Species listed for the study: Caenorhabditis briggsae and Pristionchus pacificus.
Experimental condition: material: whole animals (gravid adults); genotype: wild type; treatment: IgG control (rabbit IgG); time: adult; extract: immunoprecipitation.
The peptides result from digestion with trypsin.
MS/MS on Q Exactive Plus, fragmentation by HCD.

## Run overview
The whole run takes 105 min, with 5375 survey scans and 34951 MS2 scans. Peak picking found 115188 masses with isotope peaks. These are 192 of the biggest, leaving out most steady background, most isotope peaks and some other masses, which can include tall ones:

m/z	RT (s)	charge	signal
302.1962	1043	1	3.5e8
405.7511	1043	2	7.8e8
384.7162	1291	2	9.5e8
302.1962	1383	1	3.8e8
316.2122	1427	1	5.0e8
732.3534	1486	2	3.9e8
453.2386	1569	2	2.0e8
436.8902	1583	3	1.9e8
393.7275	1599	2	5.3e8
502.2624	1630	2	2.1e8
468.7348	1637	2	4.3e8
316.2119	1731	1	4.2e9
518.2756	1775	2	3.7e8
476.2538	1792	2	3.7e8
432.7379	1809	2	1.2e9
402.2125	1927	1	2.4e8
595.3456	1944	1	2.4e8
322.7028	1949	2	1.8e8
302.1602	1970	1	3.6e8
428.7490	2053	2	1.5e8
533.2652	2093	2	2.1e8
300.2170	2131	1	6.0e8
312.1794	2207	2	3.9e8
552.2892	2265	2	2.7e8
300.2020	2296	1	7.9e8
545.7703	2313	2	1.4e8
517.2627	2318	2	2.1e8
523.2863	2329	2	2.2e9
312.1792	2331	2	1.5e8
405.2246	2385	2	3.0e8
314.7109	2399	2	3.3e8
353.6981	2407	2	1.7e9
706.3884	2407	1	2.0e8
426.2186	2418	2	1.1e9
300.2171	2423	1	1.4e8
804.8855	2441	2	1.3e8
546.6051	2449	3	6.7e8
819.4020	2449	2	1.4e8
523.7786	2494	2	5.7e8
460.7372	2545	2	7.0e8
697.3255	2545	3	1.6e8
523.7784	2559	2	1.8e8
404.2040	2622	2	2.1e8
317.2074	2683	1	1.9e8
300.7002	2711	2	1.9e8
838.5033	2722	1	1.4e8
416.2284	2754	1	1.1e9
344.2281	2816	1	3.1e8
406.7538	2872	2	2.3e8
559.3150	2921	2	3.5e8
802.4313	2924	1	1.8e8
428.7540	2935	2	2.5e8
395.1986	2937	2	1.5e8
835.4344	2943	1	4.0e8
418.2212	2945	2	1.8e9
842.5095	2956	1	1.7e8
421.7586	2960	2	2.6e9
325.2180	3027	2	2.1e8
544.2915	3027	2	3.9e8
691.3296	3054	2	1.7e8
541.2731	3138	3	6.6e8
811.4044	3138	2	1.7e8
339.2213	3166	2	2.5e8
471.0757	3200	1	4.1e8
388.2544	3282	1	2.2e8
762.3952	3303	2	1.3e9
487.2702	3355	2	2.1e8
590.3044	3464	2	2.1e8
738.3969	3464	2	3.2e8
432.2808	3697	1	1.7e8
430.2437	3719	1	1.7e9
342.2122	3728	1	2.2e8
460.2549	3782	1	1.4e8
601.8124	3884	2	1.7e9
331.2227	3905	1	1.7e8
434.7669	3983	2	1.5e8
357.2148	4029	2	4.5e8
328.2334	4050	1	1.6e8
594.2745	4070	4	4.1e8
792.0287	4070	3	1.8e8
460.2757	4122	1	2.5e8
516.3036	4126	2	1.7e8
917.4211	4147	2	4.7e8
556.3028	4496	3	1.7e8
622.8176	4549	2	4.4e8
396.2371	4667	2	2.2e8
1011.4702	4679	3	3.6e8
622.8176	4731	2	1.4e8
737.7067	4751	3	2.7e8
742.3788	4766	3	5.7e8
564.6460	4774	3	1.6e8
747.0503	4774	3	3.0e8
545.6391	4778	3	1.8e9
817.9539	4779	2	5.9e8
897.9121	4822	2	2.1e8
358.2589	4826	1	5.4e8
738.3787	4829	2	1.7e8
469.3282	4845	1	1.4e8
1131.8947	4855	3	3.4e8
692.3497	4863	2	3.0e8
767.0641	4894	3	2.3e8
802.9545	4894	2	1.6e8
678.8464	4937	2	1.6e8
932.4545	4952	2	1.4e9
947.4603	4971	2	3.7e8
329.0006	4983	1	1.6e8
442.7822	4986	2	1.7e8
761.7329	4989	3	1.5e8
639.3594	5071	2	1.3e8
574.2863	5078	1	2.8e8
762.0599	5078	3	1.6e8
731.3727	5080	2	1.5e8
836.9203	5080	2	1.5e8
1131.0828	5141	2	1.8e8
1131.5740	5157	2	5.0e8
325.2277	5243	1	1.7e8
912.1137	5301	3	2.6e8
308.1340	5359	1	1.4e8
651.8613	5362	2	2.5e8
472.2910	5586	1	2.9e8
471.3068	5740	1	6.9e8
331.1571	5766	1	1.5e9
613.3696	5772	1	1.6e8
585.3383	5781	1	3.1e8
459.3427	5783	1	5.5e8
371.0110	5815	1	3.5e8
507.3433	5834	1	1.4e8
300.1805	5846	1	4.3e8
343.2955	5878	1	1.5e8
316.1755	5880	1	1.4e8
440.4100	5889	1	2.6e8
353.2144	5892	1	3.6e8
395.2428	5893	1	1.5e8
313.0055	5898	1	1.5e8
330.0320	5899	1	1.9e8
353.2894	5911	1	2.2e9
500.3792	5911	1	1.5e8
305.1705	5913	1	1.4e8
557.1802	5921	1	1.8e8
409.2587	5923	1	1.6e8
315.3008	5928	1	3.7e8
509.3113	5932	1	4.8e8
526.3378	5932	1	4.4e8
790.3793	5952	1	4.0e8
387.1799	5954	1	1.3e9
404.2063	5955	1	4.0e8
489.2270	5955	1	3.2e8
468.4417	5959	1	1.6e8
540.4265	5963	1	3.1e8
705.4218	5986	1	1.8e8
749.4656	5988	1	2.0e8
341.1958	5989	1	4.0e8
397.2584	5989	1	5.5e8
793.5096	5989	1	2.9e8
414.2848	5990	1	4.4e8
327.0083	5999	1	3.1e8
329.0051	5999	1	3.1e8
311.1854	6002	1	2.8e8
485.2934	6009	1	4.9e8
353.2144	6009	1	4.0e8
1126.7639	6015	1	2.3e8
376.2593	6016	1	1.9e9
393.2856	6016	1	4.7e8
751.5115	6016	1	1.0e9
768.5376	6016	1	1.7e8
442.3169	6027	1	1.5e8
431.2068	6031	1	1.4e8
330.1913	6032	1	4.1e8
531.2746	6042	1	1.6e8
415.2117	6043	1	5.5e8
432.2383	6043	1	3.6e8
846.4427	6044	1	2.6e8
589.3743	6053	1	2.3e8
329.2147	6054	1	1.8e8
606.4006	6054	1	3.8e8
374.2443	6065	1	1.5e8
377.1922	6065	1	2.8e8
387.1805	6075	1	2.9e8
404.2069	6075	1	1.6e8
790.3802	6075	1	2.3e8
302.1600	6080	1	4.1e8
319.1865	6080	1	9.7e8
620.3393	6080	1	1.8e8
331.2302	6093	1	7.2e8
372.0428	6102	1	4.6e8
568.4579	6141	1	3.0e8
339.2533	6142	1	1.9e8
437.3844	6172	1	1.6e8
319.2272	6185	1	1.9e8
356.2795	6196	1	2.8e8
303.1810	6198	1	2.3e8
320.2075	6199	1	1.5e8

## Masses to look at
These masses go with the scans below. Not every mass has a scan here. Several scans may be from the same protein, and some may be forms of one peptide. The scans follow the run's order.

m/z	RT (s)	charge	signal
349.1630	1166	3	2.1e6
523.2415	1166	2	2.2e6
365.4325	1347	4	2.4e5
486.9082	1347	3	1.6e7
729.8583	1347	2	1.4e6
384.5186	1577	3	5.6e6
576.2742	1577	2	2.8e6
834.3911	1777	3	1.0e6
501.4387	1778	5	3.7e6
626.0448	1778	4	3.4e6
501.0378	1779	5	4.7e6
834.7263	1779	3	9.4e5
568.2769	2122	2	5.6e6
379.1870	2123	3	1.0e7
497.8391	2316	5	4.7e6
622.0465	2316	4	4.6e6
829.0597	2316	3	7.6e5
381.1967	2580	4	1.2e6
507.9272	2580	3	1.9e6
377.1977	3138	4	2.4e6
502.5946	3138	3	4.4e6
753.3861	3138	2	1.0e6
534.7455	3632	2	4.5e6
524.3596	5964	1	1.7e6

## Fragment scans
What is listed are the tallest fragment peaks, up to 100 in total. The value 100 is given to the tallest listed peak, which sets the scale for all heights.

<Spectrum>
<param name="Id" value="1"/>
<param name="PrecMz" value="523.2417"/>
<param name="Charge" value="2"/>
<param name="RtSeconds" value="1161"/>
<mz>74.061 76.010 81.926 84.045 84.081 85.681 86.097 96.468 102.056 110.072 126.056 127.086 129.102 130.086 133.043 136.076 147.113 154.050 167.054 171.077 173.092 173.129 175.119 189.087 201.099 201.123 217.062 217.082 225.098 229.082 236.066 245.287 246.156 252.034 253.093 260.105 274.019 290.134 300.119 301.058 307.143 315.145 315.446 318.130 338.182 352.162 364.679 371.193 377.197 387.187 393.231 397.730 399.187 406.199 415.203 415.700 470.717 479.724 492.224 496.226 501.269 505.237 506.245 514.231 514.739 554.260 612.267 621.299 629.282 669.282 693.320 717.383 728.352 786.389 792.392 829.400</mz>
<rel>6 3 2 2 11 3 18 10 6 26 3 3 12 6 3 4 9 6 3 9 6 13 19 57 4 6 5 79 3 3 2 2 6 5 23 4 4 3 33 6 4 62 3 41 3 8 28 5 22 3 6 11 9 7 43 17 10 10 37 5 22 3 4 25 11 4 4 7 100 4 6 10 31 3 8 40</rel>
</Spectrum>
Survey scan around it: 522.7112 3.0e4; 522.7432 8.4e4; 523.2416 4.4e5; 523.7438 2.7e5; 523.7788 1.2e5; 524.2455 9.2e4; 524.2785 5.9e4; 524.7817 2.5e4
Labelled peaks: 74.061 imm. T; 84.045 imm. E-H2O; 102.056 imm. E; 110.072 imm. H; 173.129 internal-TV-CO; 175.119 y1; 189.087 a2; 201.123 internal-TV; 217.082 b2; 225.098 internal-HD-CO; 246.156 y2; 253.093 internal-HD; 290.134 a3; 300.119 b3-H2O; 315.145 y5^2; 318.130 b3; 338.182 internal-TVH; 352.162 internal-VHD; 364.679 y6^2; 377.197 y3; 399.187 b4-H2O; 406.199 y7-H2O^2; 415.203 y7^2; 470.717 y8-H2O^2; 479.724 y8^2; 492.224 y4; 514.231 precursor-H2O^2; 554.260 b5; 629.282 y5; 669.282 b6; 728.352 y6; 829.400 y7
Candidates, best first:
1. SETVHDMAR (very high, 99%)

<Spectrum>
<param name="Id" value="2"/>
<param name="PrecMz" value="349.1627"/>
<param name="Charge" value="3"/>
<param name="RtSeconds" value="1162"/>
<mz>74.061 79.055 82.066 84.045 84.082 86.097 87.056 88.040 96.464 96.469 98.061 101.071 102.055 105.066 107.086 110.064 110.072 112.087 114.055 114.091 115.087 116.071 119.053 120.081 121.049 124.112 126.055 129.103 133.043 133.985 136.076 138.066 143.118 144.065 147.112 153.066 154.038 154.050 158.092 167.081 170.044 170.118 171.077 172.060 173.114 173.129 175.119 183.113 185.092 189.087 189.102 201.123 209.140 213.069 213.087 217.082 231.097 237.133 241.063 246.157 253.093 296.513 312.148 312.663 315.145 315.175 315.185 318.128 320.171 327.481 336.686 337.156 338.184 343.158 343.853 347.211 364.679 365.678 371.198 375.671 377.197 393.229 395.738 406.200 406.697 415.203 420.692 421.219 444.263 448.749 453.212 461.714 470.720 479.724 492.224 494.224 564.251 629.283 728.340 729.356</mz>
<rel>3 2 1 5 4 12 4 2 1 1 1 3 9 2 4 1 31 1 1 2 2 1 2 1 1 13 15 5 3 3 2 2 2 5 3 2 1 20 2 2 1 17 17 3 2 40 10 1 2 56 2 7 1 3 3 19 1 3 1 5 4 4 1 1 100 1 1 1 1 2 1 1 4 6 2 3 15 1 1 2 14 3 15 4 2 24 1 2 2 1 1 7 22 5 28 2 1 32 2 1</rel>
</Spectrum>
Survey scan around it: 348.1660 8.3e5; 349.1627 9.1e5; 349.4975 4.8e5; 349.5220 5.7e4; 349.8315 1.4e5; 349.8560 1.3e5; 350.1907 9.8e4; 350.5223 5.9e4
The same neutral mass as scan 1, in a different charge state and at about the same time. The peaks in common include scan 1's y2, y3, y4, y5, y5^2, y6^2, y7^2 and y8^2.
Labelled peaks: 74.061 imm. T; 84.045 imm. E-H2O; 88.040 imm. D; 102.055 imm. E; 110.072 imm. H; 112.087 imm. R-NH3; 158.092 y1-NH3; 173.129 internal-TV-CO; 175.119 y1; 183.113 internal-TV-H2O; 189.087 a2; 189.102 y3^2; 201.123 internal-TV; 209.140 internal-VH-CO; 213.087 internal-ET-H2O; 217.082 b2; 231.097 internal-ET; 237.133 internal-VH; 246.157 y2; 253.093 internal-HD; 315.145 y5^2; 318.128 b3; 320.171 internal-TVH-H2O; 338.184 internal-TVH; 343.158 precursor-H2O^3; 364.679 y6^2; 377.197 y3; 406.200 y7-H2O^2; 415.203 y7^2; 453.212 internal-TVHD; 470.720 y8-H2O^2; 479.724 y8^2; 492.224 y4; 629.283 y5
Candidates, best first:
1. SETVHDMAR (very high, 99%)

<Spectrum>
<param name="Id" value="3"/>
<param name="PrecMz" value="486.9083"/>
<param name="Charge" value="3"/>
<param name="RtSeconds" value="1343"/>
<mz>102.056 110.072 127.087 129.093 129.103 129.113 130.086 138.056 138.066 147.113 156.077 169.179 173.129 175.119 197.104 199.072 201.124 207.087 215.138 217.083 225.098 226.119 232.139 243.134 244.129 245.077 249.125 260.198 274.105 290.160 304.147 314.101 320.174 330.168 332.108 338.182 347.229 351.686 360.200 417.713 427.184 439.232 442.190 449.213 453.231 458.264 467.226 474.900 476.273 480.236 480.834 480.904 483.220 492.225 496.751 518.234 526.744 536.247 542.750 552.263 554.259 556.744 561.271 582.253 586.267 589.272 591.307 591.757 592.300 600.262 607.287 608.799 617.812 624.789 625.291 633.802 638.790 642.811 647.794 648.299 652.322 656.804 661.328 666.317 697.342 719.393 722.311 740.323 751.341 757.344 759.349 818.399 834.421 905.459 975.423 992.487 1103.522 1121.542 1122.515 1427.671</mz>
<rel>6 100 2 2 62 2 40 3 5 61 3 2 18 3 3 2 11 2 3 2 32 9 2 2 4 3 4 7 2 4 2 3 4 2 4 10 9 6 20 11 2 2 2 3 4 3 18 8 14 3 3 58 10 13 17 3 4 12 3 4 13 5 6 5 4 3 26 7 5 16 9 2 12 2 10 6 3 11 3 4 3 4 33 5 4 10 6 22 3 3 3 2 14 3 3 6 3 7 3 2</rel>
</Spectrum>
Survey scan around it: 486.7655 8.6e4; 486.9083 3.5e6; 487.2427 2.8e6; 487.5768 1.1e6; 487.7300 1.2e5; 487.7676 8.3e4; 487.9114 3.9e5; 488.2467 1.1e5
Labelled peaks: 102.056 imm. E; 110.072 imm. H; 129.103 y1-H2O; 130.086 y1-NH3; 147.113 y1; 173.129 internal-SI-CO; 197.104 a2; 199.072 internal-ES-H2O; 201.124 internal-SI; 207.087 b2-H2O; 215.138 internal-IE-CO; 217.083 internal-ES; 225.098 b2; 243.134 internal-IE; 244.129 internal-DK; 245.077 internal-DE; 260.198 y2; 274.105 internal-SAD; 304.147 b6-H2O^2; 314.101 internal-DES-H2O; 320.174 b3-H2O; 330.168 internal-SIE; 332.108 internal-DES; 338.182 b3; 347.229 y3; 351.686 y6-NH3^2; 360.200 y6^2; 417.713 y7^2; 439.232 a4; 449.213 b4-H2O; 453.231 y8^2; 458.264 y4-H2O; 467.226 b4; 476.273 y4; 480.904 precursor-H2O^3; 483.220 b9-H2O^2; 492.225 b9^2; 496.751 y9^2; 536.247 b5-H2O; 552.263 y10-H2O^2; 554.259 b5; 556.744 b10^2; 561.271 y10^2; 591.757 b11-NH3^2; 600.262 b11^2; 607.287 b6-H2O; 617.812 y11^2; 625.291 b6; 647.794 b12-H2O^2; 648.299 b12-NH3^2; 652.322 y12-H2O^2; 656.804 b12^2; 661.328 y12^2; 719.393 y6; 722.311 b7-H2O; 740.323 b7; 834.421 y7; 905.459 y8; 992.487 y9; 1103.522 y10-H2O; 1121.542 y10
Candidates, best first:
1. HSIESADKDESIK (very high, 99%)

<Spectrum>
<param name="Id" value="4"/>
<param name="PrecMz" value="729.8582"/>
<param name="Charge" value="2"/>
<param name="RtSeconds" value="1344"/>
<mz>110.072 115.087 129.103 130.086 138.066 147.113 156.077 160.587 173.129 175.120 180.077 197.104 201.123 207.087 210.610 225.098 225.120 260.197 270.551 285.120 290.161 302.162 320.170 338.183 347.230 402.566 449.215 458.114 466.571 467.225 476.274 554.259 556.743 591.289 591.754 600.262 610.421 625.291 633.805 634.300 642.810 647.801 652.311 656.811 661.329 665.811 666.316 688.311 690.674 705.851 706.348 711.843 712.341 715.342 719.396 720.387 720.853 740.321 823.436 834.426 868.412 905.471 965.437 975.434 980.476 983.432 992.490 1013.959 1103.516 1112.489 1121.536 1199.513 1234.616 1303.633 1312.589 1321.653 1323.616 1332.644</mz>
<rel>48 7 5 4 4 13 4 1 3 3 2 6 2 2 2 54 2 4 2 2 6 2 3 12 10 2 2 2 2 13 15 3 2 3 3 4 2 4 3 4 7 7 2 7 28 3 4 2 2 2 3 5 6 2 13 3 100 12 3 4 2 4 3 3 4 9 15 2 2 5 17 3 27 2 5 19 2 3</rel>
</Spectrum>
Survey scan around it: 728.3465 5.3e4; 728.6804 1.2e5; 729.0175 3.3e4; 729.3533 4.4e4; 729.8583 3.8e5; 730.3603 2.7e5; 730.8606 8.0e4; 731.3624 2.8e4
Same neutral mass as scan 3, in a different charge state and at about the same time. Shared peaks include scan 3's y3, y4, y6, y7, y8, y9, y10 and y12^2.
Labelled peaks: 110.072 imm. H; 129.103 y1-H2O; 130.086 y1-NH3; 147.113 y1; 173.129 internal-SI-CO; 197.104 a2; 201.123 internal-SI; 207.087 b2-H2O; 225.098 b2; 260.197 y2; 320.170 b3-H2O; 338.183 b3; 347.230 y3; 449.215 b4-H2O; 467.225 b4; 476.274 y4; 554.259 b5; 556.743 b10^2; 591.289 y5; 591.754 b11-NH3^2; 600.262 b11^2; 625.291 b6; 647.801 b12-H2O^2; 652.311 y12-H2O^2; 656.811 b12^2; 661.329 y12^2; 719.396 y6; 720.853 precursor-H2O^2; 740.321 b7; 834.426 y7; 868.412 b8; 905.471 y8; 965.437 b9-H2O; 983.432 b9; 992.490 y9; 1103.516 y10-H2O; 1112.489 b10; 1121.536 y10; 1199.513 b11; 1234.616 y11; 1303.633 y12-H2O; 1312.589 b12; 1321.653 y12
Candidates, best first:
1. HSIESADKDESIK (very high, 99%)

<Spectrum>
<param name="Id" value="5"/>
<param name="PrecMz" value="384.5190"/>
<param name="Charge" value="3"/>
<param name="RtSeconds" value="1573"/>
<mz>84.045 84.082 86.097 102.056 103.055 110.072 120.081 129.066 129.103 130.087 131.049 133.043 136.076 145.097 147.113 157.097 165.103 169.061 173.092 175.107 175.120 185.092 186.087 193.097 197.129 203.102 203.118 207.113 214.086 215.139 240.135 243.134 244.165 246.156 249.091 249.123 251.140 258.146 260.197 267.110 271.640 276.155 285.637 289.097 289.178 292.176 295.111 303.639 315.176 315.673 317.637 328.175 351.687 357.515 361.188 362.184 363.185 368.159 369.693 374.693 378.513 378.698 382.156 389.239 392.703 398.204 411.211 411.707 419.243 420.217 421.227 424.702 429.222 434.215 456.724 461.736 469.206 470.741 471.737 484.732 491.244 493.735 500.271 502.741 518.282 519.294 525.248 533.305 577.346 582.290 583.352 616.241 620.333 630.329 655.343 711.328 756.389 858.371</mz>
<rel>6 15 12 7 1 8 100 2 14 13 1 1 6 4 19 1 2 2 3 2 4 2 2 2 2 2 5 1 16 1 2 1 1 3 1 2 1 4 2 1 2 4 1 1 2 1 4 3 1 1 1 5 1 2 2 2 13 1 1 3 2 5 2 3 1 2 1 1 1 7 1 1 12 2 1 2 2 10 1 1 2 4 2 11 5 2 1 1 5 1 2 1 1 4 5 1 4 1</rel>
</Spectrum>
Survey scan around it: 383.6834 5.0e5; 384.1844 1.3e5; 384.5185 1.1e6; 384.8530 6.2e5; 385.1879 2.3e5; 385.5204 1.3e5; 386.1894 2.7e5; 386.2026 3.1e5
Labelled peaks: 84.045 imm. E-H2O; 84.082 imm. K-NH3; 86.097 imm. L/I; 102.056 imm. E; 110.072 imm. H; 120.081 imm. F; 129.103 y1-H2O; 130.087 y1-NH3; 147.113 y1; 175.107 internal-TT-CO; 185.092 internal-TT-H2O; 203.102 internal-TT; 215.139 internal-EI-CO; 243.134 internal-EI; 249.091 internal-M[+15.9949]T; 258.146 y2-H2O; 267.110 internal-HE; 276.155 y2; 295.111 b2; 317.637 b5^2; 328.175 y5^2; 363.185 precursor-CH4SO^3; 368.159 internal-THE; 369.693 y6-H2O^2; 378.513 precursor-H2O^3; 378.698 y6^2; 382.156 b6^2; 389.239 y3; 420.217 y7-H2O^2; 429.222 y7^2; 469.206 internal-TTHE; 470.741 y8-CH4SO^2; 493.735 y8-H2O^2; 500.271 y4-H2O; 502.741 y8^2; 518.282 y4; 655.343 y5; 756.389 y6
Candidates, best first:
1. FM[+15.9949]TTHEIEK (very high, 99%)

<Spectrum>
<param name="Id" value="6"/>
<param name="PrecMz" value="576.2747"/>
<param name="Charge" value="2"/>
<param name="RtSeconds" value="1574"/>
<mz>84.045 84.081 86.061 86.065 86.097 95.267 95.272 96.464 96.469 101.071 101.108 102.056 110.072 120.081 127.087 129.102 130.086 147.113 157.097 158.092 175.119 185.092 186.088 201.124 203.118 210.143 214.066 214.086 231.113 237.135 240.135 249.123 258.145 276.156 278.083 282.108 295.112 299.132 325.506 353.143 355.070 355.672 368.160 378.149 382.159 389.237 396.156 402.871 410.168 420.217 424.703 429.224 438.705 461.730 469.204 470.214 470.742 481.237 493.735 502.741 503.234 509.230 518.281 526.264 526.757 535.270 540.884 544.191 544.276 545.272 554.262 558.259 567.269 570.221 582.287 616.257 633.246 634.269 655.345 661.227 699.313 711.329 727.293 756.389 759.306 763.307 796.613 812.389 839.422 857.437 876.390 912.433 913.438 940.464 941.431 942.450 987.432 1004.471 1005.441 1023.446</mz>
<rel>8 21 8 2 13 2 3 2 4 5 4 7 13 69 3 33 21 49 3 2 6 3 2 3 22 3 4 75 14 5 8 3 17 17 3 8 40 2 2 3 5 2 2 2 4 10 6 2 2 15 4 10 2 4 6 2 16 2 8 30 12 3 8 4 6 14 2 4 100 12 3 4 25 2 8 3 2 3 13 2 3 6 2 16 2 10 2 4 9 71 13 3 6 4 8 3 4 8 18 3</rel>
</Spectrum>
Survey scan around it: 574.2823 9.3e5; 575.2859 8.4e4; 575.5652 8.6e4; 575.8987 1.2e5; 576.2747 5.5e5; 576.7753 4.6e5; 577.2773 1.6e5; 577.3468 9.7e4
The same neutral mass as scan 5, at another charge and at about the same time. The peaks in common include scan 5's y1, y2, y3, y4, y5, y6, y7^2 and y8^2.
Labelled peaks: 84.045 imm. E-H2O; 84.081 imm. K-NH3; 86.097 imm. L/I; 101.108 imm. K; 102.056 imm. E; 110.072 imm. H; 120.081 imm. F; 129.102 y1-H2O; 130.086 y1-NH3; 147.113 y1; 231.113 b2-CH4SO; 258.145 y2-H2O; 276.156 y2; 295.112 b2; 368.160 a3; 378.149 b3-H2O; 382.159 b6^2; 389.237 y3; 396.156 b3; 420.217 y7-H2O^2; 429.224 y7^2; 438.705 b7^2; 469.204 internal-TTHE; 470.742 y8-CH4SO^2; 493.735 y8-H2O^2; 502.741 y8^2; 518.281 y4; 544.276 precursor-CH4SO^2; 567.269 precursor-H2O^2; 616.257 b5-H2O; 634.269 b5; 655.345 y5; 699.313 b6-CH4SO; 756.389 y6; 763.307 b6; 839.422 y7-H2O; 857.437 y7; 876.390 b7; 941.431 b8-CH4SO; 987.432 b8-H2O; 1004.471 y8; 1005.441 b8
Candidates, best first:
1. FM[+15.9949]TTHEIEK (very high, 99%)

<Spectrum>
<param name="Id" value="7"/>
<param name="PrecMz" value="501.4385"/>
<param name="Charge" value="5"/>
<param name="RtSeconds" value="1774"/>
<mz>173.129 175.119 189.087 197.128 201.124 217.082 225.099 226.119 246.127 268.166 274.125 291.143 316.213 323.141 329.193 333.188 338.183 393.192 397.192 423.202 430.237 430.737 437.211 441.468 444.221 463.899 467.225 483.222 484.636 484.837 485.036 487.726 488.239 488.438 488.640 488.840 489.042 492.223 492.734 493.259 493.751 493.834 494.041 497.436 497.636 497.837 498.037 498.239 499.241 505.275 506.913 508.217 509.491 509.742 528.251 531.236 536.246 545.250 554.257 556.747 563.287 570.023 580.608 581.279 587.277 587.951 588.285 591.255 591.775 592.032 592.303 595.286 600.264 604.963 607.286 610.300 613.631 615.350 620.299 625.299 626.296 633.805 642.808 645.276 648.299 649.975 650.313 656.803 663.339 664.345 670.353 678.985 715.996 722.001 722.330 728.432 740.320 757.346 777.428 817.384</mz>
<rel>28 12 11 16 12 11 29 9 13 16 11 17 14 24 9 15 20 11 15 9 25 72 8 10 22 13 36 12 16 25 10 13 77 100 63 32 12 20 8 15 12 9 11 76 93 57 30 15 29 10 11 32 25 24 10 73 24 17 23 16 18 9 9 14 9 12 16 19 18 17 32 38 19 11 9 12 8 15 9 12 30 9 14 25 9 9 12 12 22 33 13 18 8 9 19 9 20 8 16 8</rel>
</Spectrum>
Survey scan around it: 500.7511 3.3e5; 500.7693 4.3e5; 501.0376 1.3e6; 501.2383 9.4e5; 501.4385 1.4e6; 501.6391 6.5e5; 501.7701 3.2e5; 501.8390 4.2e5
Labelled peaks: 175.119 y1; 225.099 b2; 291.143 y5-CH4SO^2; 323.141 y5^2; 329.193 y3-CH4SO; 338.183 b3; 393.192 y3; 397.192 y10^3; 423.202 y7^2; 444.221 y4-CH4SO; 463.899 y12^3; 467.225 b4; 483.222 b9-H2O^2; 487.726 y8^2; 488.239 precursor-CH4SO^5; 488.438 precursor-CH4SO^5 isotope; 488.640 precursor-CH4SO^5 2nd isotope; 488.840 precursor-CH4SO^5 3rd isotope; 492.223 b9^2; 497.436 precursor-H2O^5; 497.636 precursor-NH3^5; 497.837 precursor-NH3^5 isotope; 498.037 precursor-NH3^5 2nd isotope; 498.239 precursor-NH3^5 3rd isotope; 499.241 y9-CH4SO^2; 506.913 y13^3; 508.217 y4; 531.236 y9^2; 536.246 b5-H2O; 545.250 y14^3; 554.257 b5; 556.747 b10^2; 563.287 y10-CH4SO^2; 581.279 y5-CH4SO; 587.951 y15^3; 588.285 y15^3 isotope; 591.255 b11-H2O^2; 595.286 y10^2; 600.264 b11^2; 607.286 b6-H2O; 625.299 b6; 626.296 y16^3; 645.276 y5; 648.299 b12-NH3^2; 649.975 y17^3; 650.313 y17^3 isotope; 656.803 b12^2; 678.985 y18^3; 722.001 y19^3; 722.330 y19^3 isotope; 740.320 b7; 817.384 y14^2
Candidates, best first:
1. HSIESADKDESIKSETVHDM[+15.9949]AR selected as M+2 (very high, 99%)

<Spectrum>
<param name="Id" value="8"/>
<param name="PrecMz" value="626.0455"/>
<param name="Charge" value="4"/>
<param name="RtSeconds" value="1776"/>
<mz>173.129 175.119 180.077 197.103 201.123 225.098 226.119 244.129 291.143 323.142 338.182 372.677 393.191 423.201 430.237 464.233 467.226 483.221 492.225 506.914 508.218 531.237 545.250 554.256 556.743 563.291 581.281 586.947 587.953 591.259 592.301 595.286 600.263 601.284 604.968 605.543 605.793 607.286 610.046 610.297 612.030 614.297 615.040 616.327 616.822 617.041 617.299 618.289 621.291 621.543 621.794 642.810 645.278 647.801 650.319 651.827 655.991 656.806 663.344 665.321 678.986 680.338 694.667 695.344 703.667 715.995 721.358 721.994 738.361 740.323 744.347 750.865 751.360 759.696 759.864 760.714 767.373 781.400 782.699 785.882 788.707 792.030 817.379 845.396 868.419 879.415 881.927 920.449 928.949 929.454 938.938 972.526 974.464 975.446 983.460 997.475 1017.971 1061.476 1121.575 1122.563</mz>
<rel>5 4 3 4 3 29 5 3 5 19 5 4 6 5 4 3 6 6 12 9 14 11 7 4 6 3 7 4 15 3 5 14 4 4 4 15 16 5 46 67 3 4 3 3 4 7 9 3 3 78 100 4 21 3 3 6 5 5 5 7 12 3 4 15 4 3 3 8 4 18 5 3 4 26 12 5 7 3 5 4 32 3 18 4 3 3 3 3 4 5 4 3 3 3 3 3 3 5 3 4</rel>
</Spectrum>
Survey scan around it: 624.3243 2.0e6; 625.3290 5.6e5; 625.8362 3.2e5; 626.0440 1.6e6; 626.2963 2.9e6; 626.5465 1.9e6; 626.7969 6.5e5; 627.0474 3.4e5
Relative to scan 3, this peptide measures about 1042.45 Da heavier. Shared peaks include that scan's b3, b4, b5, b7, b9^2, b10^2, b11^2 and b12^2. Moved by the same mass, divided by the ion's charge: scan 3's y7^2 to 938.938 (y16^2 here), y8^2 to 974.464 (y17^2 here), y9^2 to 1017.971 (y18^2 here).
Labelled peaks: 173.129 internal-SI-CO; 175.119 y1; 201.123 internal-SI; 225.098 b2; 244.129 internal-DK; 291.143 y5-CH4SO^2; 323.142 y5^2; 338.182 b3; 372.677 y6^2; 393.191 y3; 423.201 y7^2; 467.226 b4; 483.221 b9-H2O^2; 492.225 b9^2; 506.914 y13^3; 508.218 y4; 531.237 y9^2; 545.250 y14^3; 554.256 b5; 556.743 b10^2; 563.291 y10-CH4SO^2; 581.281 y5-CH4SO; 587.953 y15^3; 591.259 b11-H2O^2; 595.286 y10^2; 600.263 b11^2; 607.286 b6-H2O; 610.046 precursor-CH4SO^4; 610.297 precursor-CH4SO^4 isotope; 621.543 precursor-H2O^4; 621.794 precursor-NH3^4; 645.278 y5; 647.801 b12-H2O^2; 651.827 y11^2; 656.806 b12^2; 663.344 y12-CH4SO^2; 665.321 b18^3; 678.986 y18^3; 695.344 y12^2; 703.667 b19^3; 721.994 y19^3; 740.323 b7; 744.347 y6; 750.865 y13-H2O^2; 751.360 y13-H2O^2 isotope; 759.696 y20^3; 759.864 y13^2; 781.400 y7-CH4SO; 788.707 y21^3; 817.379 y14^2; 845.396 y7; 868.419 b8; 879.415 b16^2; 928.949 b17^2; 929.454 b17^2 isotope; 938.938 y16^2; 974.464 y17^2; 997.475 b18^2; 1017.971 y18^2; 1061.476 y9
Candidates, best first:
1. HSIESADKDESIKSETVHDM[+15.9949]AR (very high, 99%)

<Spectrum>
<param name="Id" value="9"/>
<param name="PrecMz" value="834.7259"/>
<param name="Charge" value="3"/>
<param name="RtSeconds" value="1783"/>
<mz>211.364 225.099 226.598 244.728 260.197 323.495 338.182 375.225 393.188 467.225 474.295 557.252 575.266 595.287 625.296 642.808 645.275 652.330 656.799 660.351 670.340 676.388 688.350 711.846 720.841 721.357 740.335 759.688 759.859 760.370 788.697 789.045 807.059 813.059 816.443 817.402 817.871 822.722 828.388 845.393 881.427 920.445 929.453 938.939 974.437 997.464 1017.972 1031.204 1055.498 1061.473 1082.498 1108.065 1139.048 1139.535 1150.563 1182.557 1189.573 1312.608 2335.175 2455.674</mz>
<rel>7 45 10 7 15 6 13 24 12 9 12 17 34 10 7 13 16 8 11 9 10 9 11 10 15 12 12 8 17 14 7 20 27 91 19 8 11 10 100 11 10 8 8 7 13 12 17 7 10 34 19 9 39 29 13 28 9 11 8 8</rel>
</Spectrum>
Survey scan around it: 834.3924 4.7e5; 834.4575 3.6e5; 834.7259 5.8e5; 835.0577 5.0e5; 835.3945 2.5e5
Labelled peaks: 225.099 b2; 338.182 b3; 393.188 y3; 467.225 b4; 595.287 y10^2; 625.296 b6; 645.275 y5; 656.799 b12^2; 711.846 b13-H2O^2; 720.841 b13^2; 740.335 b7; 759.859 y13^2; 813.059 precursor-CH4SO^3; 828.388 precursor-H2O^3; 845.393 y7; 881.427 y15^2; 920.445 b17-NH3^2; 938.939 y16^2; 974.437 y8; 997.464 b18^2; 1017.972 y18^2; 1061.473 y9; 1082.498 y19^2; 1139.048 y20^2; 1150.563 y21-CH4SO^2; 1182.557 y21^2; 1189.573 y10; 1312.608 b12
Candidates, best first:
1. HSIESADKDESIKSETVHDM[+15.9949]AR selected as M+1 (very high, 99%)

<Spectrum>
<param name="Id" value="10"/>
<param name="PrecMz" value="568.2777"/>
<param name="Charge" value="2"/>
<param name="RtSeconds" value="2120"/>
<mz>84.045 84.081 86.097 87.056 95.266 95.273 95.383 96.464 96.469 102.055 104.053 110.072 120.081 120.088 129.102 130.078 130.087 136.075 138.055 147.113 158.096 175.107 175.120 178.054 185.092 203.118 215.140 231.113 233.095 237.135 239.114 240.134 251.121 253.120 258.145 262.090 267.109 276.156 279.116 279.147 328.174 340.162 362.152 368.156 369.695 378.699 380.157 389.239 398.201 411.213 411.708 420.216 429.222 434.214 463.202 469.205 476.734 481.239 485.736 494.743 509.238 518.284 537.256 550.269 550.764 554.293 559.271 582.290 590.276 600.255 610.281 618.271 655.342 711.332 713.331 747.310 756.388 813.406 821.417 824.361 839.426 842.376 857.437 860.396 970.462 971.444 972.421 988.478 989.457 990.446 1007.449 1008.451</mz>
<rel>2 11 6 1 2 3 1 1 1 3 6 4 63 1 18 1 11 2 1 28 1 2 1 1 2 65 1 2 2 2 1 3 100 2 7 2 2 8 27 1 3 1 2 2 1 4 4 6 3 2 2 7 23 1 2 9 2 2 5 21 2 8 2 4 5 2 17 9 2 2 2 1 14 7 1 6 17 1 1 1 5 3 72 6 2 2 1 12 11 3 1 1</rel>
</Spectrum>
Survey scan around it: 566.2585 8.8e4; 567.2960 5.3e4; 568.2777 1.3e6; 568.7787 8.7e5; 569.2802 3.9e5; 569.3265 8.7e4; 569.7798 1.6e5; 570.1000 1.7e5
Relative to scan 6, the neutral mass is about 15.99 Da lighter. Shared peaks include scan 6's y1, y2, y3, y4, y5, y6, y7 and y7^2. Moved by the same mass: scan 6's b2 to 279.116, b5 to 618.271, b6 to 747.310, b7 to 860.396, y8 to 988.478.
Labelled peaks: 84.045 imm. E-H2O; 84.081 imm. K-NH3; 86.097 imm. L/I; 102.055 imm. E; 104.053 imm. M; 110.072 imm. H; 120.081 imm. F; 129.102 y1-H2O; 130.087 y1-NH3; 147.113 y1; 233.095 internal-MT; 239.114 internal-TH; 251.121 a2; 258.145 y2-H2O; 267.109 internal-HE; 276.156 y2; 279.116 b2; 328.174 y5^2; 340.162 internal-TTH; 362.152 b3-H2O; 368.156 internal-THE; 369.695 y6-H2O^2; 378.699 y6^2; 389.239 y3; 420.216 y7-H2O^2; 429.222 y7^2; 463.202 b4-H2O; 469.205 internal-TTHE; 481.239 internal-THEI; 485.736 y8-H2O^2; 494.743 y8^2; 509.238 internal-HEIE; 518.284 y4; 559.271 precursor-H2O^2; 590.276 a5; 600.255 b5-H2O; 618.271 b5; 655.342 y5; 747.310 b6; 756.388 y6; 839.426 y7-H2O; 857.437 y7; 860.396 b7; 970.462 y8-H2O; 988.478 y8
Candidates, best first:
1. FMTTHEIEK (very high, 99%)

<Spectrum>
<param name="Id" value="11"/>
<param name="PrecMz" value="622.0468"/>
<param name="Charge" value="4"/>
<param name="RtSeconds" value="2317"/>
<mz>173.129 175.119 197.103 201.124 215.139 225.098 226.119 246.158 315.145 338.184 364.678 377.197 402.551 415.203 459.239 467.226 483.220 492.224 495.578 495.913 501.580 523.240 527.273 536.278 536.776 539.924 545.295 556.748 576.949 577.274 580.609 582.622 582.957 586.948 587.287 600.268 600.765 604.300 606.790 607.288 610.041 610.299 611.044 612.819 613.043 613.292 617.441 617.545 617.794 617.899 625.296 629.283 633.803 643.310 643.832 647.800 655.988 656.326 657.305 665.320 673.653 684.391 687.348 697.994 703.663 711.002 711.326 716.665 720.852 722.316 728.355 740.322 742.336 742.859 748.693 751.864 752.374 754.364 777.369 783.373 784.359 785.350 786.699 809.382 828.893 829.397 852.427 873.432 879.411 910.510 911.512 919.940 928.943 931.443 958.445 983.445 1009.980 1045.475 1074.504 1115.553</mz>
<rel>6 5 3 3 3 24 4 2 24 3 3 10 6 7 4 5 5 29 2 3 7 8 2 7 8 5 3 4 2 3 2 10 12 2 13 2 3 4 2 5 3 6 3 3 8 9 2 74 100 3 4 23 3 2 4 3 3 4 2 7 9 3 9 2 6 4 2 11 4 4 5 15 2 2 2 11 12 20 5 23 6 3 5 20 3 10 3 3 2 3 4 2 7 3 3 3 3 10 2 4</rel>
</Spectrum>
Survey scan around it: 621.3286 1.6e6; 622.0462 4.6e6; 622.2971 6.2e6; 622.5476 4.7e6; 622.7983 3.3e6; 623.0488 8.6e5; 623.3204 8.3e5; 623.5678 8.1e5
Compared with scan 8, this peptide measures about 15.99 Da lighter. Recurring here: that scan's b7, b10^2, b11^2, b16^2, b17^2, b18^3, b19^3 and y1. Shifted by that mass, divided by the ion's charge: that scan's y3 to 377.197, y4 to 492.224, y5 to 629.283, y5^2 to 315.145, y6 to 728.355.
Labelled peaks: 173.129 internal-SI-CO; 175.119 y1; 197.103 a2; 201.124 internal-SI; 225.098 b2; 246.158 y2; 315.145 y5^2; 338.184 b3; 364.678 y6^2; 377.197 y3; 415.203 y7^2; 467.226 b4; 483.220 b9-H2O^2; 492.224 y4; 501.580 y13^3; 523.240 y9^2; 539.924 y14^3; 556.748 b10^2; 582.622 y15^3; 582.957 y15^3 isotope; 587.287 y10^2; 600.268 b11^2; 600.765 b11^2 isotope; 607.288 b6-H2O; 617.545 precursor-H2O^4; 617.794 precursor-NH3^4; 625.296 b6; 629.283 y5; 643.832 y11^2; 647.800 b12-H2O^2; 665.320 b18^3; 673.653 y18^3; 687.348 y12^2; 703.663 b19^3; 711.326 y6-NH3; 716.665 y19^3; 720.852 b13^2; 722.316 b7-H2O; 728.355 y6; 740.322 b7; 742.859 y13-H2O^2; 751.864 y13^2; 754.364 y20^3; 783.373 y21^3; 809.382 y14^2; 828.893 b15^2; 829.397 y7; 873.432 y15^2; 879.411 b16^2; 919.940 b17-H2O^2; 928.943 b17^2; 958.445 y8; 983.445 b9; 1009.980 y18^2; 1045.475 y9; 1074.504 y19^2
Candidates, best first:
1. HSIESADKDESIKSETVHDMAR (very high, 99%)

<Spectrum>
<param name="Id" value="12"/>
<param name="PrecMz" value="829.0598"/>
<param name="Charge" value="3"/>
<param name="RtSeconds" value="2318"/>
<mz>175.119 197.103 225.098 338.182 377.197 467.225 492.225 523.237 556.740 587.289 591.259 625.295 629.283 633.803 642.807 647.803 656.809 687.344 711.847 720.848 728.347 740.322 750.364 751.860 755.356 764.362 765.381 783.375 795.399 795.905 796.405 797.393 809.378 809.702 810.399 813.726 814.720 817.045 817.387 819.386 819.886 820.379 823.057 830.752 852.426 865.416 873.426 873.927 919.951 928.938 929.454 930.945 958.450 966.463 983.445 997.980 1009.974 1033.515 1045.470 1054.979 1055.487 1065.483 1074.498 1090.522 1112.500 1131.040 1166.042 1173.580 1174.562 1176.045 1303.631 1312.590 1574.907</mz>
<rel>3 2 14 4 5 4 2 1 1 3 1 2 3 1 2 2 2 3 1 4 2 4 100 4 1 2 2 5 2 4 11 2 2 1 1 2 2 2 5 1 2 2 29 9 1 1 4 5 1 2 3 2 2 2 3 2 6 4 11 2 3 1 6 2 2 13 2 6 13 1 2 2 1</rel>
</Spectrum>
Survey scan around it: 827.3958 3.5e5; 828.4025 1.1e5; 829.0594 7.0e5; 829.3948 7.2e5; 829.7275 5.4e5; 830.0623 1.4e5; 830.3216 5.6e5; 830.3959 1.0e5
The same neutral mass as scan 11, at another charge and at about the same time. Shared peaks include that scan's y10^2, y12^2, y13^2, y14^2, y15^2, y18^2, y19^2 and y21^3.
Labelled peaks: 175.119 y1; 197.103 a2; 225.098 b2; 338.182 b3; 377.197 y3; 467.225 b4; 492.225 y4; 523.237 y9^2; 556.740 b10^2; 587.289 y10^2; 591.259 b11-H2O^2; 625.295 b6; 629.283 y5; 647.803 b12-H2O^2; 656.809 b12^2; 687.344 y12^2; 711.847 b13-H2O^2; 720.848 b13^2; 728.347 y6; 740.322 b7; 751.860 y13^2; 755.356 b14-H2O^2; 764.362 b14^2; 783.375 y21^3; 809.378 y14^2; 819.886 b15-H2O^2; 820.379 b15-NH3^2; 823.057 precursor-H2O^3; 873.426 y15^2; 873.927 y15^2 isotope; 919.951 b17-H2O^2; 928.938 b17^2; 930.945 y16^2; 958.450 y8; 966.463 y17^2; 983.445 b9; 1009.974 y18^2; 1045.470 y9; 1054.979 b19^2; 1055.487 b19^2 isotope; 1065.483 y19-H2O^2; 1074.498 y19^2; 1112.500 b10; 1131.040 y20^2; 1166.042 y21-NH3^2; 1173.580 y10; 1174.562 y21^2; 1312.590 b12
Candidates, best first:
1. HSIESADKDESIKSETVHDMAR (very high, 99%)

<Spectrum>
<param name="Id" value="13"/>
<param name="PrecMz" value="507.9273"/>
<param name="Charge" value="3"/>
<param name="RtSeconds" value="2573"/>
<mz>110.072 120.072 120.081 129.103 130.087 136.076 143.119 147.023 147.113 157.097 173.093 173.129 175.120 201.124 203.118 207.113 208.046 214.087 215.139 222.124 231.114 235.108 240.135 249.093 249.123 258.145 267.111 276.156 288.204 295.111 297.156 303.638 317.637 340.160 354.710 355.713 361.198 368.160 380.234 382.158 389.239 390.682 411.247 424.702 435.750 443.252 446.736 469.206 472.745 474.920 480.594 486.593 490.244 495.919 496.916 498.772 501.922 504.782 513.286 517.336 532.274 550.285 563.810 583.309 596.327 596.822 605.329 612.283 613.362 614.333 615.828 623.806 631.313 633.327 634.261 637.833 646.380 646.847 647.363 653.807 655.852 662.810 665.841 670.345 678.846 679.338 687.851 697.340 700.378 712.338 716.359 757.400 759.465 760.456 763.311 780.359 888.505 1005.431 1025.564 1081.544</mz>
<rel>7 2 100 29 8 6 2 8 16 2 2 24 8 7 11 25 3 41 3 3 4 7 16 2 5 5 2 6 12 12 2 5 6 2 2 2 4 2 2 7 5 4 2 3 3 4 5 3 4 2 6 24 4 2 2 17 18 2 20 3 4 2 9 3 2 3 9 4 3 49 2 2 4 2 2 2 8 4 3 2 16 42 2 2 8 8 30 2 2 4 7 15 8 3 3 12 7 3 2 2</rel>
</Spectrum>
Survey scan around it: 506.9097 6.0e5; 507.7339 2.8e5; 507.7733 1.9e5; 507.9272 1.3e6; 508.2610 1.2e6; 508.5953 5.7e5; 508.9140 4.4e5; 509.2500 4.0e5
Against scan 5, this peptide measures about 370.22 Da heavier. Shared peaks include that scan's b2, b5^2, b6^2, y1, y2 and y3. Moved by the same mass, divided by the ion's charge: that scan's y4 to 888.505 (y7 here), y5 to 1025.564 (y8 here), y5^2 to 513.286 (y8^2 here), y6^2 to 563.810 (y9^2 here), y7^2 to 614.333 (y10^2 here).
Labelled peaks: 110.072 imm. H; 120.081 imm. F; 129.103 y1-H2O; 130.087 y1-NH3; 147.113 y1; 231.114 b2-CH4SO; 249.093 internal-M[+15.9949]T; 258.145 y2-H2O; 267.111 internal-HE; 276.156 y2; 295.111 b2; 317.637 b5^2; 340.160 internal-TTH; 368.160 a3; 380.234 y6^2; 382.158 b6^2; 389.239 y3; 435.750 y7-H2O^2; 469.206 internal-TTHE; 486.593 precursor-CH4SO^3; 501.922 precursor-H2O^3; 513.286 y8^2; 517.336 y4; 563.810 y9^2; 605.329 y10-H2O^2; 614.333 y10^2; 623.806 b10^2; 634.261 b5; 646.380 y5; 655.852 y11-CH4SO^2; 678.846 y11-H2O^2; 687.851 y11^2; 759.465 y6; 763.311 b6; 888.505 y7; 1005.431 b8; 1025.564 y8
Candidates, best first:
1. FM[+15.9949]TTHEIEKLEK (very high, 99%)

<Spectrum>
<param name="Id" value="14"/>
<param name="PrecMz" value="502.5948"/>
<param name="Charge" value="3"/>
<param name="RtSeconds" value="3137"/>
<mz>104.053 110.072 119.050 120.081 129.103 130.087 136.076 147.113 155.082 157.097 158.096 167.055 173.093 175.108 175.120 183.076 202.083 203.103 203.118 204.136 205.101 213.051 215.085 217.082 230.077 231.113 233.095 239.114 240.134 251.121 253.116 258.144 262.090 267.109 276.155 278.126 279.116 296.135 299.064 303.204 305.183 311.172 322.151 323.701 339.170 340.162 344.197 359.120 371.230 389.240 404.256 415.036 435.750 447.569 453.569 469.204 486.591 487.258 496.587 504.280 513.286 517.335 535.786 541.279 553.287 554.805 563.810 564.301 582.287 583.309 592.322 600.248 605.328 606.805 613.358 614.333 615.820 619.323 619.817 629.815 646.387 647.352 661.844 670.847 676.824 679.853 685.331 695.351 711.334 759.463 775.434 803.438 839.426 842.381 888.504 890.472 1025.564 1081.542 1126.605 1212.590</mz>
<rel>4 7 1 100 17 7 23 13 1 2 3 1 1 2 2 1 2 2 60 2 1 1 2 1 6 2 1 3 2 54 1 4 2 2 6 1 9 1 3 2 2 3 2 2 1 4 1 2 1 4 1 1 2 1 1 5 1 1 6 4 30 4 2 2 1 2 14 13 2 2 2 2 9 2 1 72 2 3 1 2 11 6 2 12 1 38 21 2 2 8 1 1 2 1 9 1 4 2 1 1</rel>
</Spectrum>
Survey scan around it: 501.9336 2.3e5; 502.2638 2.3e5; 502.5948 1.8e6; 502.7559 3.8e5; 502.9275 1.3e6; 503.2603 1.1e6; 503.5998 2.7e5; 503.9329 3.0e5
Against scan 13, the neutral mass is about 16.00 Da lighter. Recurring here: that scan's y3, y4, y6, y7, y8, y8^2, y9^2 and y10^2. Moved by the same mass, divided by the ion's charge: that scan's b2 to 279.116, b10^2 to 615.820, y11^2 to 679.853.
Labelled peaks: 104.053 imm. M; 110.072 imm. H; 120.081 imm. F; 129.103 y1-H2O; 130.087 y1-NH3; 147.113 y1; 175.108 internal-TT-CO; 203.103 internal-TT; 205.101 internal-MT-CO; 215.085 internal-MT-H2O; 233.095 internal-MT; 239.114 internal-TH; 251.121 a2; 258.144 y2-H2O; 267.109 internal-HE; 276.155 y2; 279.116 b2; 322.151 internal-TTH-H2O; 340.162 internal-TTH; 371.230 y3-H2O; 389.240 y3; 435.750 y7-H2O^2; 453.569 y11^3; 469.204 internal-TTHE; 496.587 precursor-H2O^3; 504.280 y8-H2O^2; 513.286 y8^2; 517.335 y4; 554.805 y9-H2O^2; 563.810 y9^2; 605.328 y10-H2O^2; 606.805 b10-H2O^2; 614.333 y10^2; 615.820 b10^2; 670.847 y11-H2O^2; 679.853 y11^2; 759.463 y6; 842.381 b7-H2O; 888.504 y7; 1025.564 y8; 1126.605 y9
Candidates, best first:
1. FMTTHEIEKLEK (very high, 99%)

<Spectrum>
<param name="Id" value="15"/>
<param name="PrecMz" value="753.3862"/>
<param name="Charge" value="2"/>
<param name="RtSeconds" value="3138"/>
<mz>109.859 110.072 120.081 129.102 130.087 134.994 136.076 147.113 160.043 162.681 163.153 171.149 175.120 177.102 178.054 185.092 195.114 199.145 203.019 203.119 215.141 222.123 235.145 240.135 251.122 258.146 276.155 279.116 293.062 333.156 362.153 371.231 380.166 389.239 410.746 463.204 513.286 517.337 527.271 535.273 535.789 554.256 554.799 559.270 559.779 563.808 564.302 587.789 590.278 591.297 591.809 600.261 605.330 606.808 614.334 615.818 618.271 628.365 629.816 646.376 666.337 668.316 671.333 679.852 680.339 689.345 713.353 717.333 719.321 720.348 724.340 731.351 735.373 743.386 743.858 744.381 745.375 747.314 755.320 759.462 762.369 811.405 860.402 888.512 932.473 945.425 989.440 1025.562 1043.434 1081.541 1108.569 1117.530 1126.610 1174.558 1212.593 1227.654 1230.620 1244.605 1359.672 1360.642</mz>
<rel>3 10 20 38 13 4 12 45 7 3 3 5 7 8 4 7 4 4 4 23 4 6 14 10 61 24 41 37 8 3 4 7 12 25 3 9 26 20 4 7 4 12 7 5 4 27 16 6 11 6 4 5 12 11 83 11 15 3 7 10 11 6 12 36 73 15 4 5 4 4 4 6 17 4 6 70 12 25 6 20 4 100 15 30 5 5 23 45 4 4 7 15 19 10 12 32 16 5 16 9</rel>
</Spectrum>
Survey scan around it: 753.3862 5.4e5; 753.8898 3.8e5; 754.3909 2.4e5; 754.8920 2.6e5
Same neutral mass as scan 14, in a different charge state and at about the same time. The peaks in common include scan 14's y6, y7, y8, y8^2, y9, y9^2, y10^2 and y11^2.
Labelled peaks: 110.072 imm. H; 120.081 imm. F; 129.102 y1-H2O; 130.087 y1-NH3; 147.113 y1; 251.122 a2; 258.146 y2-H2O; 276.155 y2; 279.116 b2; 362.153 b3-H2O; 371.231 y3-H2O; 380.166 b3; 389.239 y3; 463.204 b4-H2O; 513.286 y8^2; 517.337 y4; 554.799 y9-H2O^2; 559.270 b9^2; 563.808 y9^2; 590.278 a5; 600.261 b5-H2O; 605.330 y10-H2O^2; 606.808 b10-H2O^2; 614.334 y10^2; 615.818 b10^2; 618.271 b5; 628.365 y5-H2O; 646.376 y5; 671.333 b11-H2O^2; 679.852 y11^2; 680.339 b11^2; 719.321 a6; 744.381 precursor-H2O^2; 747.314 b6; 759.462 y6; 860.402 b7; 888.512 y7; 989.440 b8; 1025.562 y8; 1117.530 b9; 1126.610 y9; 1227.654 y10; 1230.620 b10; 1359.672 b11
Candidates, best first:
1. FMTTHEIEKLEK (very high, 99%)

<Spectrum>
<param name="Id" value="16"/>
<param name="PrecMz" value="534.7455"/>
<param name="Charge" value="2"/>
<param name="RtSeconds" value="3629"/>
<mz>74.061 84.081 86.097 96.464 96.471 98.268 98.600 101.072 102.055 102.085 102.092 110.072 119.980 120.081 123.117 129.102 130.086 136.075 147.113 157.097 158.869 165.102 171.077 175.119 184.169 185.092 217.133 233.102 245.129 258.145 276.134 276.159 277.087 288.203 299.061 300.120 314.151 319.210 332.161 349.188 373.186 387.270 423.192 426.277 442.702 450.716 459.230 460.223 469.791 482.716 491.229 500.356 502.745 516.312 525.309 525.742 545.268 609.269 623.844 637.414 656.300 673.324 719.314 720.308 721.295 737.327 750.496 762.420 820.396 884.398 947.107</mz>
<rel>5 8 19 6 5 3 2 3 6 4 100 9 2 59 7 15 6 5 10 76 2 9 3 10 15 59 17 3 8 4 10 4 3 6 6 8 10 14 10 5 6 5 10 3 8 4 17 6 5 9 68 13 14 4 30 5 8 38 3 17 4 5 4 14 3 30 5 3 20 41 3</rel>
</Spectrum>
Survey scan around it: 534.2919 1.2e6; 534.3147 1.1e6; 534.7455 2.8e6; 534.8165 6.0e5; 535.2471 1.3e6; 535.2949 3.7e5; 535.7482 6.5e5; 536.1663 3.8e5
Labelled peaks: 84.081 imm. K-NH3; 101.072 imm. Q; 102.055 imm. E; 120.081 imm. F; 129.102 y1-H2O; 130.086 y1-NH3; 147.113 y1; 157.097 a2; 185.092 b2; 217.133 internal-PF-CO; 245.129 internal-PF; 258.145 y2-H2O; 276.134 internal-FQ; 277.087 internal-M[+15.9949]E; 314.151 b3-H2O; 332.161 b3; 373.186 internal-PFQ; 423.192 y3; 442.702 y6^2; 459.230 y7-CH4SO^2; 460.223 b4; 482.716 y7-NH3^2; 491.229 y7^2; 502.745 precursor-CH4SO^2; 525.742 precursor-H2O^2; 609.269 y4; 719.314 y5-H2O; 720.308 y5-NH3; 737.327 y5; 820.396 y6-CH4SO; 884.398 y6
Candidates, best first:
1. SPFQWM[+15.9949]EK (very high, 99%)

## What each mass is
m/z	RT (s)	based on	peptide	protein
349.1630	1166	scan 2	SETVHDMAR	Uncharacterized protein (A0A2A6BJQ7)
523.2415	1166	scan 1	SETVHDMAR	Uncharacterized protein (A0A2A6BJQ7)
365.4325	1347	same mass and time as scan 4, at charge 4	HSIESADKDESIK	Uncharacterized protein (A0A2A6BJQ7)
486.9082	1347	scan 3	HSIESADKDESIK	Uncharacterized protein (A0A2A6BJQ7)
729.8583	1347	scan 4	HSIESADKDESIK	Uncharacterized protein (A0A2A6BJQ7)
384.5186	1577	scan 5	FM[+15.9949]TTHEIEK	Uncharacterized protein (A0A2A6BJQ7)
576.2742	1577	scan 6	FM[+15.9949]TTHEIEK	Uncharacterized protein (A0A2A6BJQ7)
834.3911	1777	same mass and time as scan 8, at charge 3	HSIESADKDESIKSETVHDM[+15.9949]AR	Uncharacterized protein (A0A2A6BJQ7)
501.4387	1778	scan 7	HSIESADKDESIKSETVHDM[+15.9949]AR selected as M+2	Uncharacterized protein (A0A2A6BJQ7)
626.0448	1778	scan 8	HSIESADKDESIKSETVHDM[+15.9949]AR	Uncharacterized protein (A0A2A6BJQ7)
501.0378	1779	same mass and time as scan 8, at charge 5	HSIESADKDESIKSETVHDM[+15.9949]AR	Uncharacterized protein (A0A2A6BJQ7)
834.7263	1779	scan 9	HSIESADKDESIKSETVHDM[+15.9949]AR selected as M+1	Uncharacterized protein (A0A2A6BJQ7)
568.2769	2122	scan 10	FMTTHEIEK	Uncharacterized protein (A0A2A6BJQ7)
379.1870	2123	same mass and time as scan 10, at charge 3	FMTTHEIEK	Uncharacterized protein (A0A2A6BJQ7)
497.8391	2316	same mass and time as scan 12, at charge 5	HSIESADKDESIKSETVHDMAR	Uncharacterized protein (A0A2A6BJQ7)
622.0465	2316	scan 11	HSIESADKDESIKSETVHDMAR	Uncharacterized protein (A0A2A6BJQ7)
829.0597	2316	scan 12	HSIESADKDESIKSETVHDMAR	Uncharacterized protein (A0A2A6BJQ7)
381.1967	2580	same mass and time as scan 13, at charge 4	FM[+15.9949]TTHEIEKLEK	Uncharacterized protein (A0A2A6BJQ7)
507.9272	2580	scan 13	FM[+15.9949]TTHEIEKLEK	Uncharacterized protein (A0A2A6BJQ7)
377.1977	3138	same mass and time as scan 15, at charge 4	FMTTHEIEKLEK	Uncharacterized protein (A0A2A6BJQ7)
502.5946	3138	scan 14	FMTTHEIEKLEK	Uncharacterized protein (A0A2A6BJQ7)
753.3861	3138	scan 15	FMTTHEIEKLEK	Uncharacterized protein (A0A2A6BJQ7)
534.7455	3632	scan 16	SPFQWM[+15.9949]EK	Uncharacterized protein (A0A2A6BJQ7)
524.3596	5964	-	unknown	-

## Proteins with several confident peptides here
- Scans 1, 2, 3, 4, 5, 6, 7, 8, 9, 10, 11, 12, 13, 14, 15 and 16: 6 peptides of Uncharacterized protein (WBGene00277695, A0A2A6BJQ7, Pristionchus pacificus). These scans cover residues 346-353, 367-388 and 395-406 of its 1660 residues.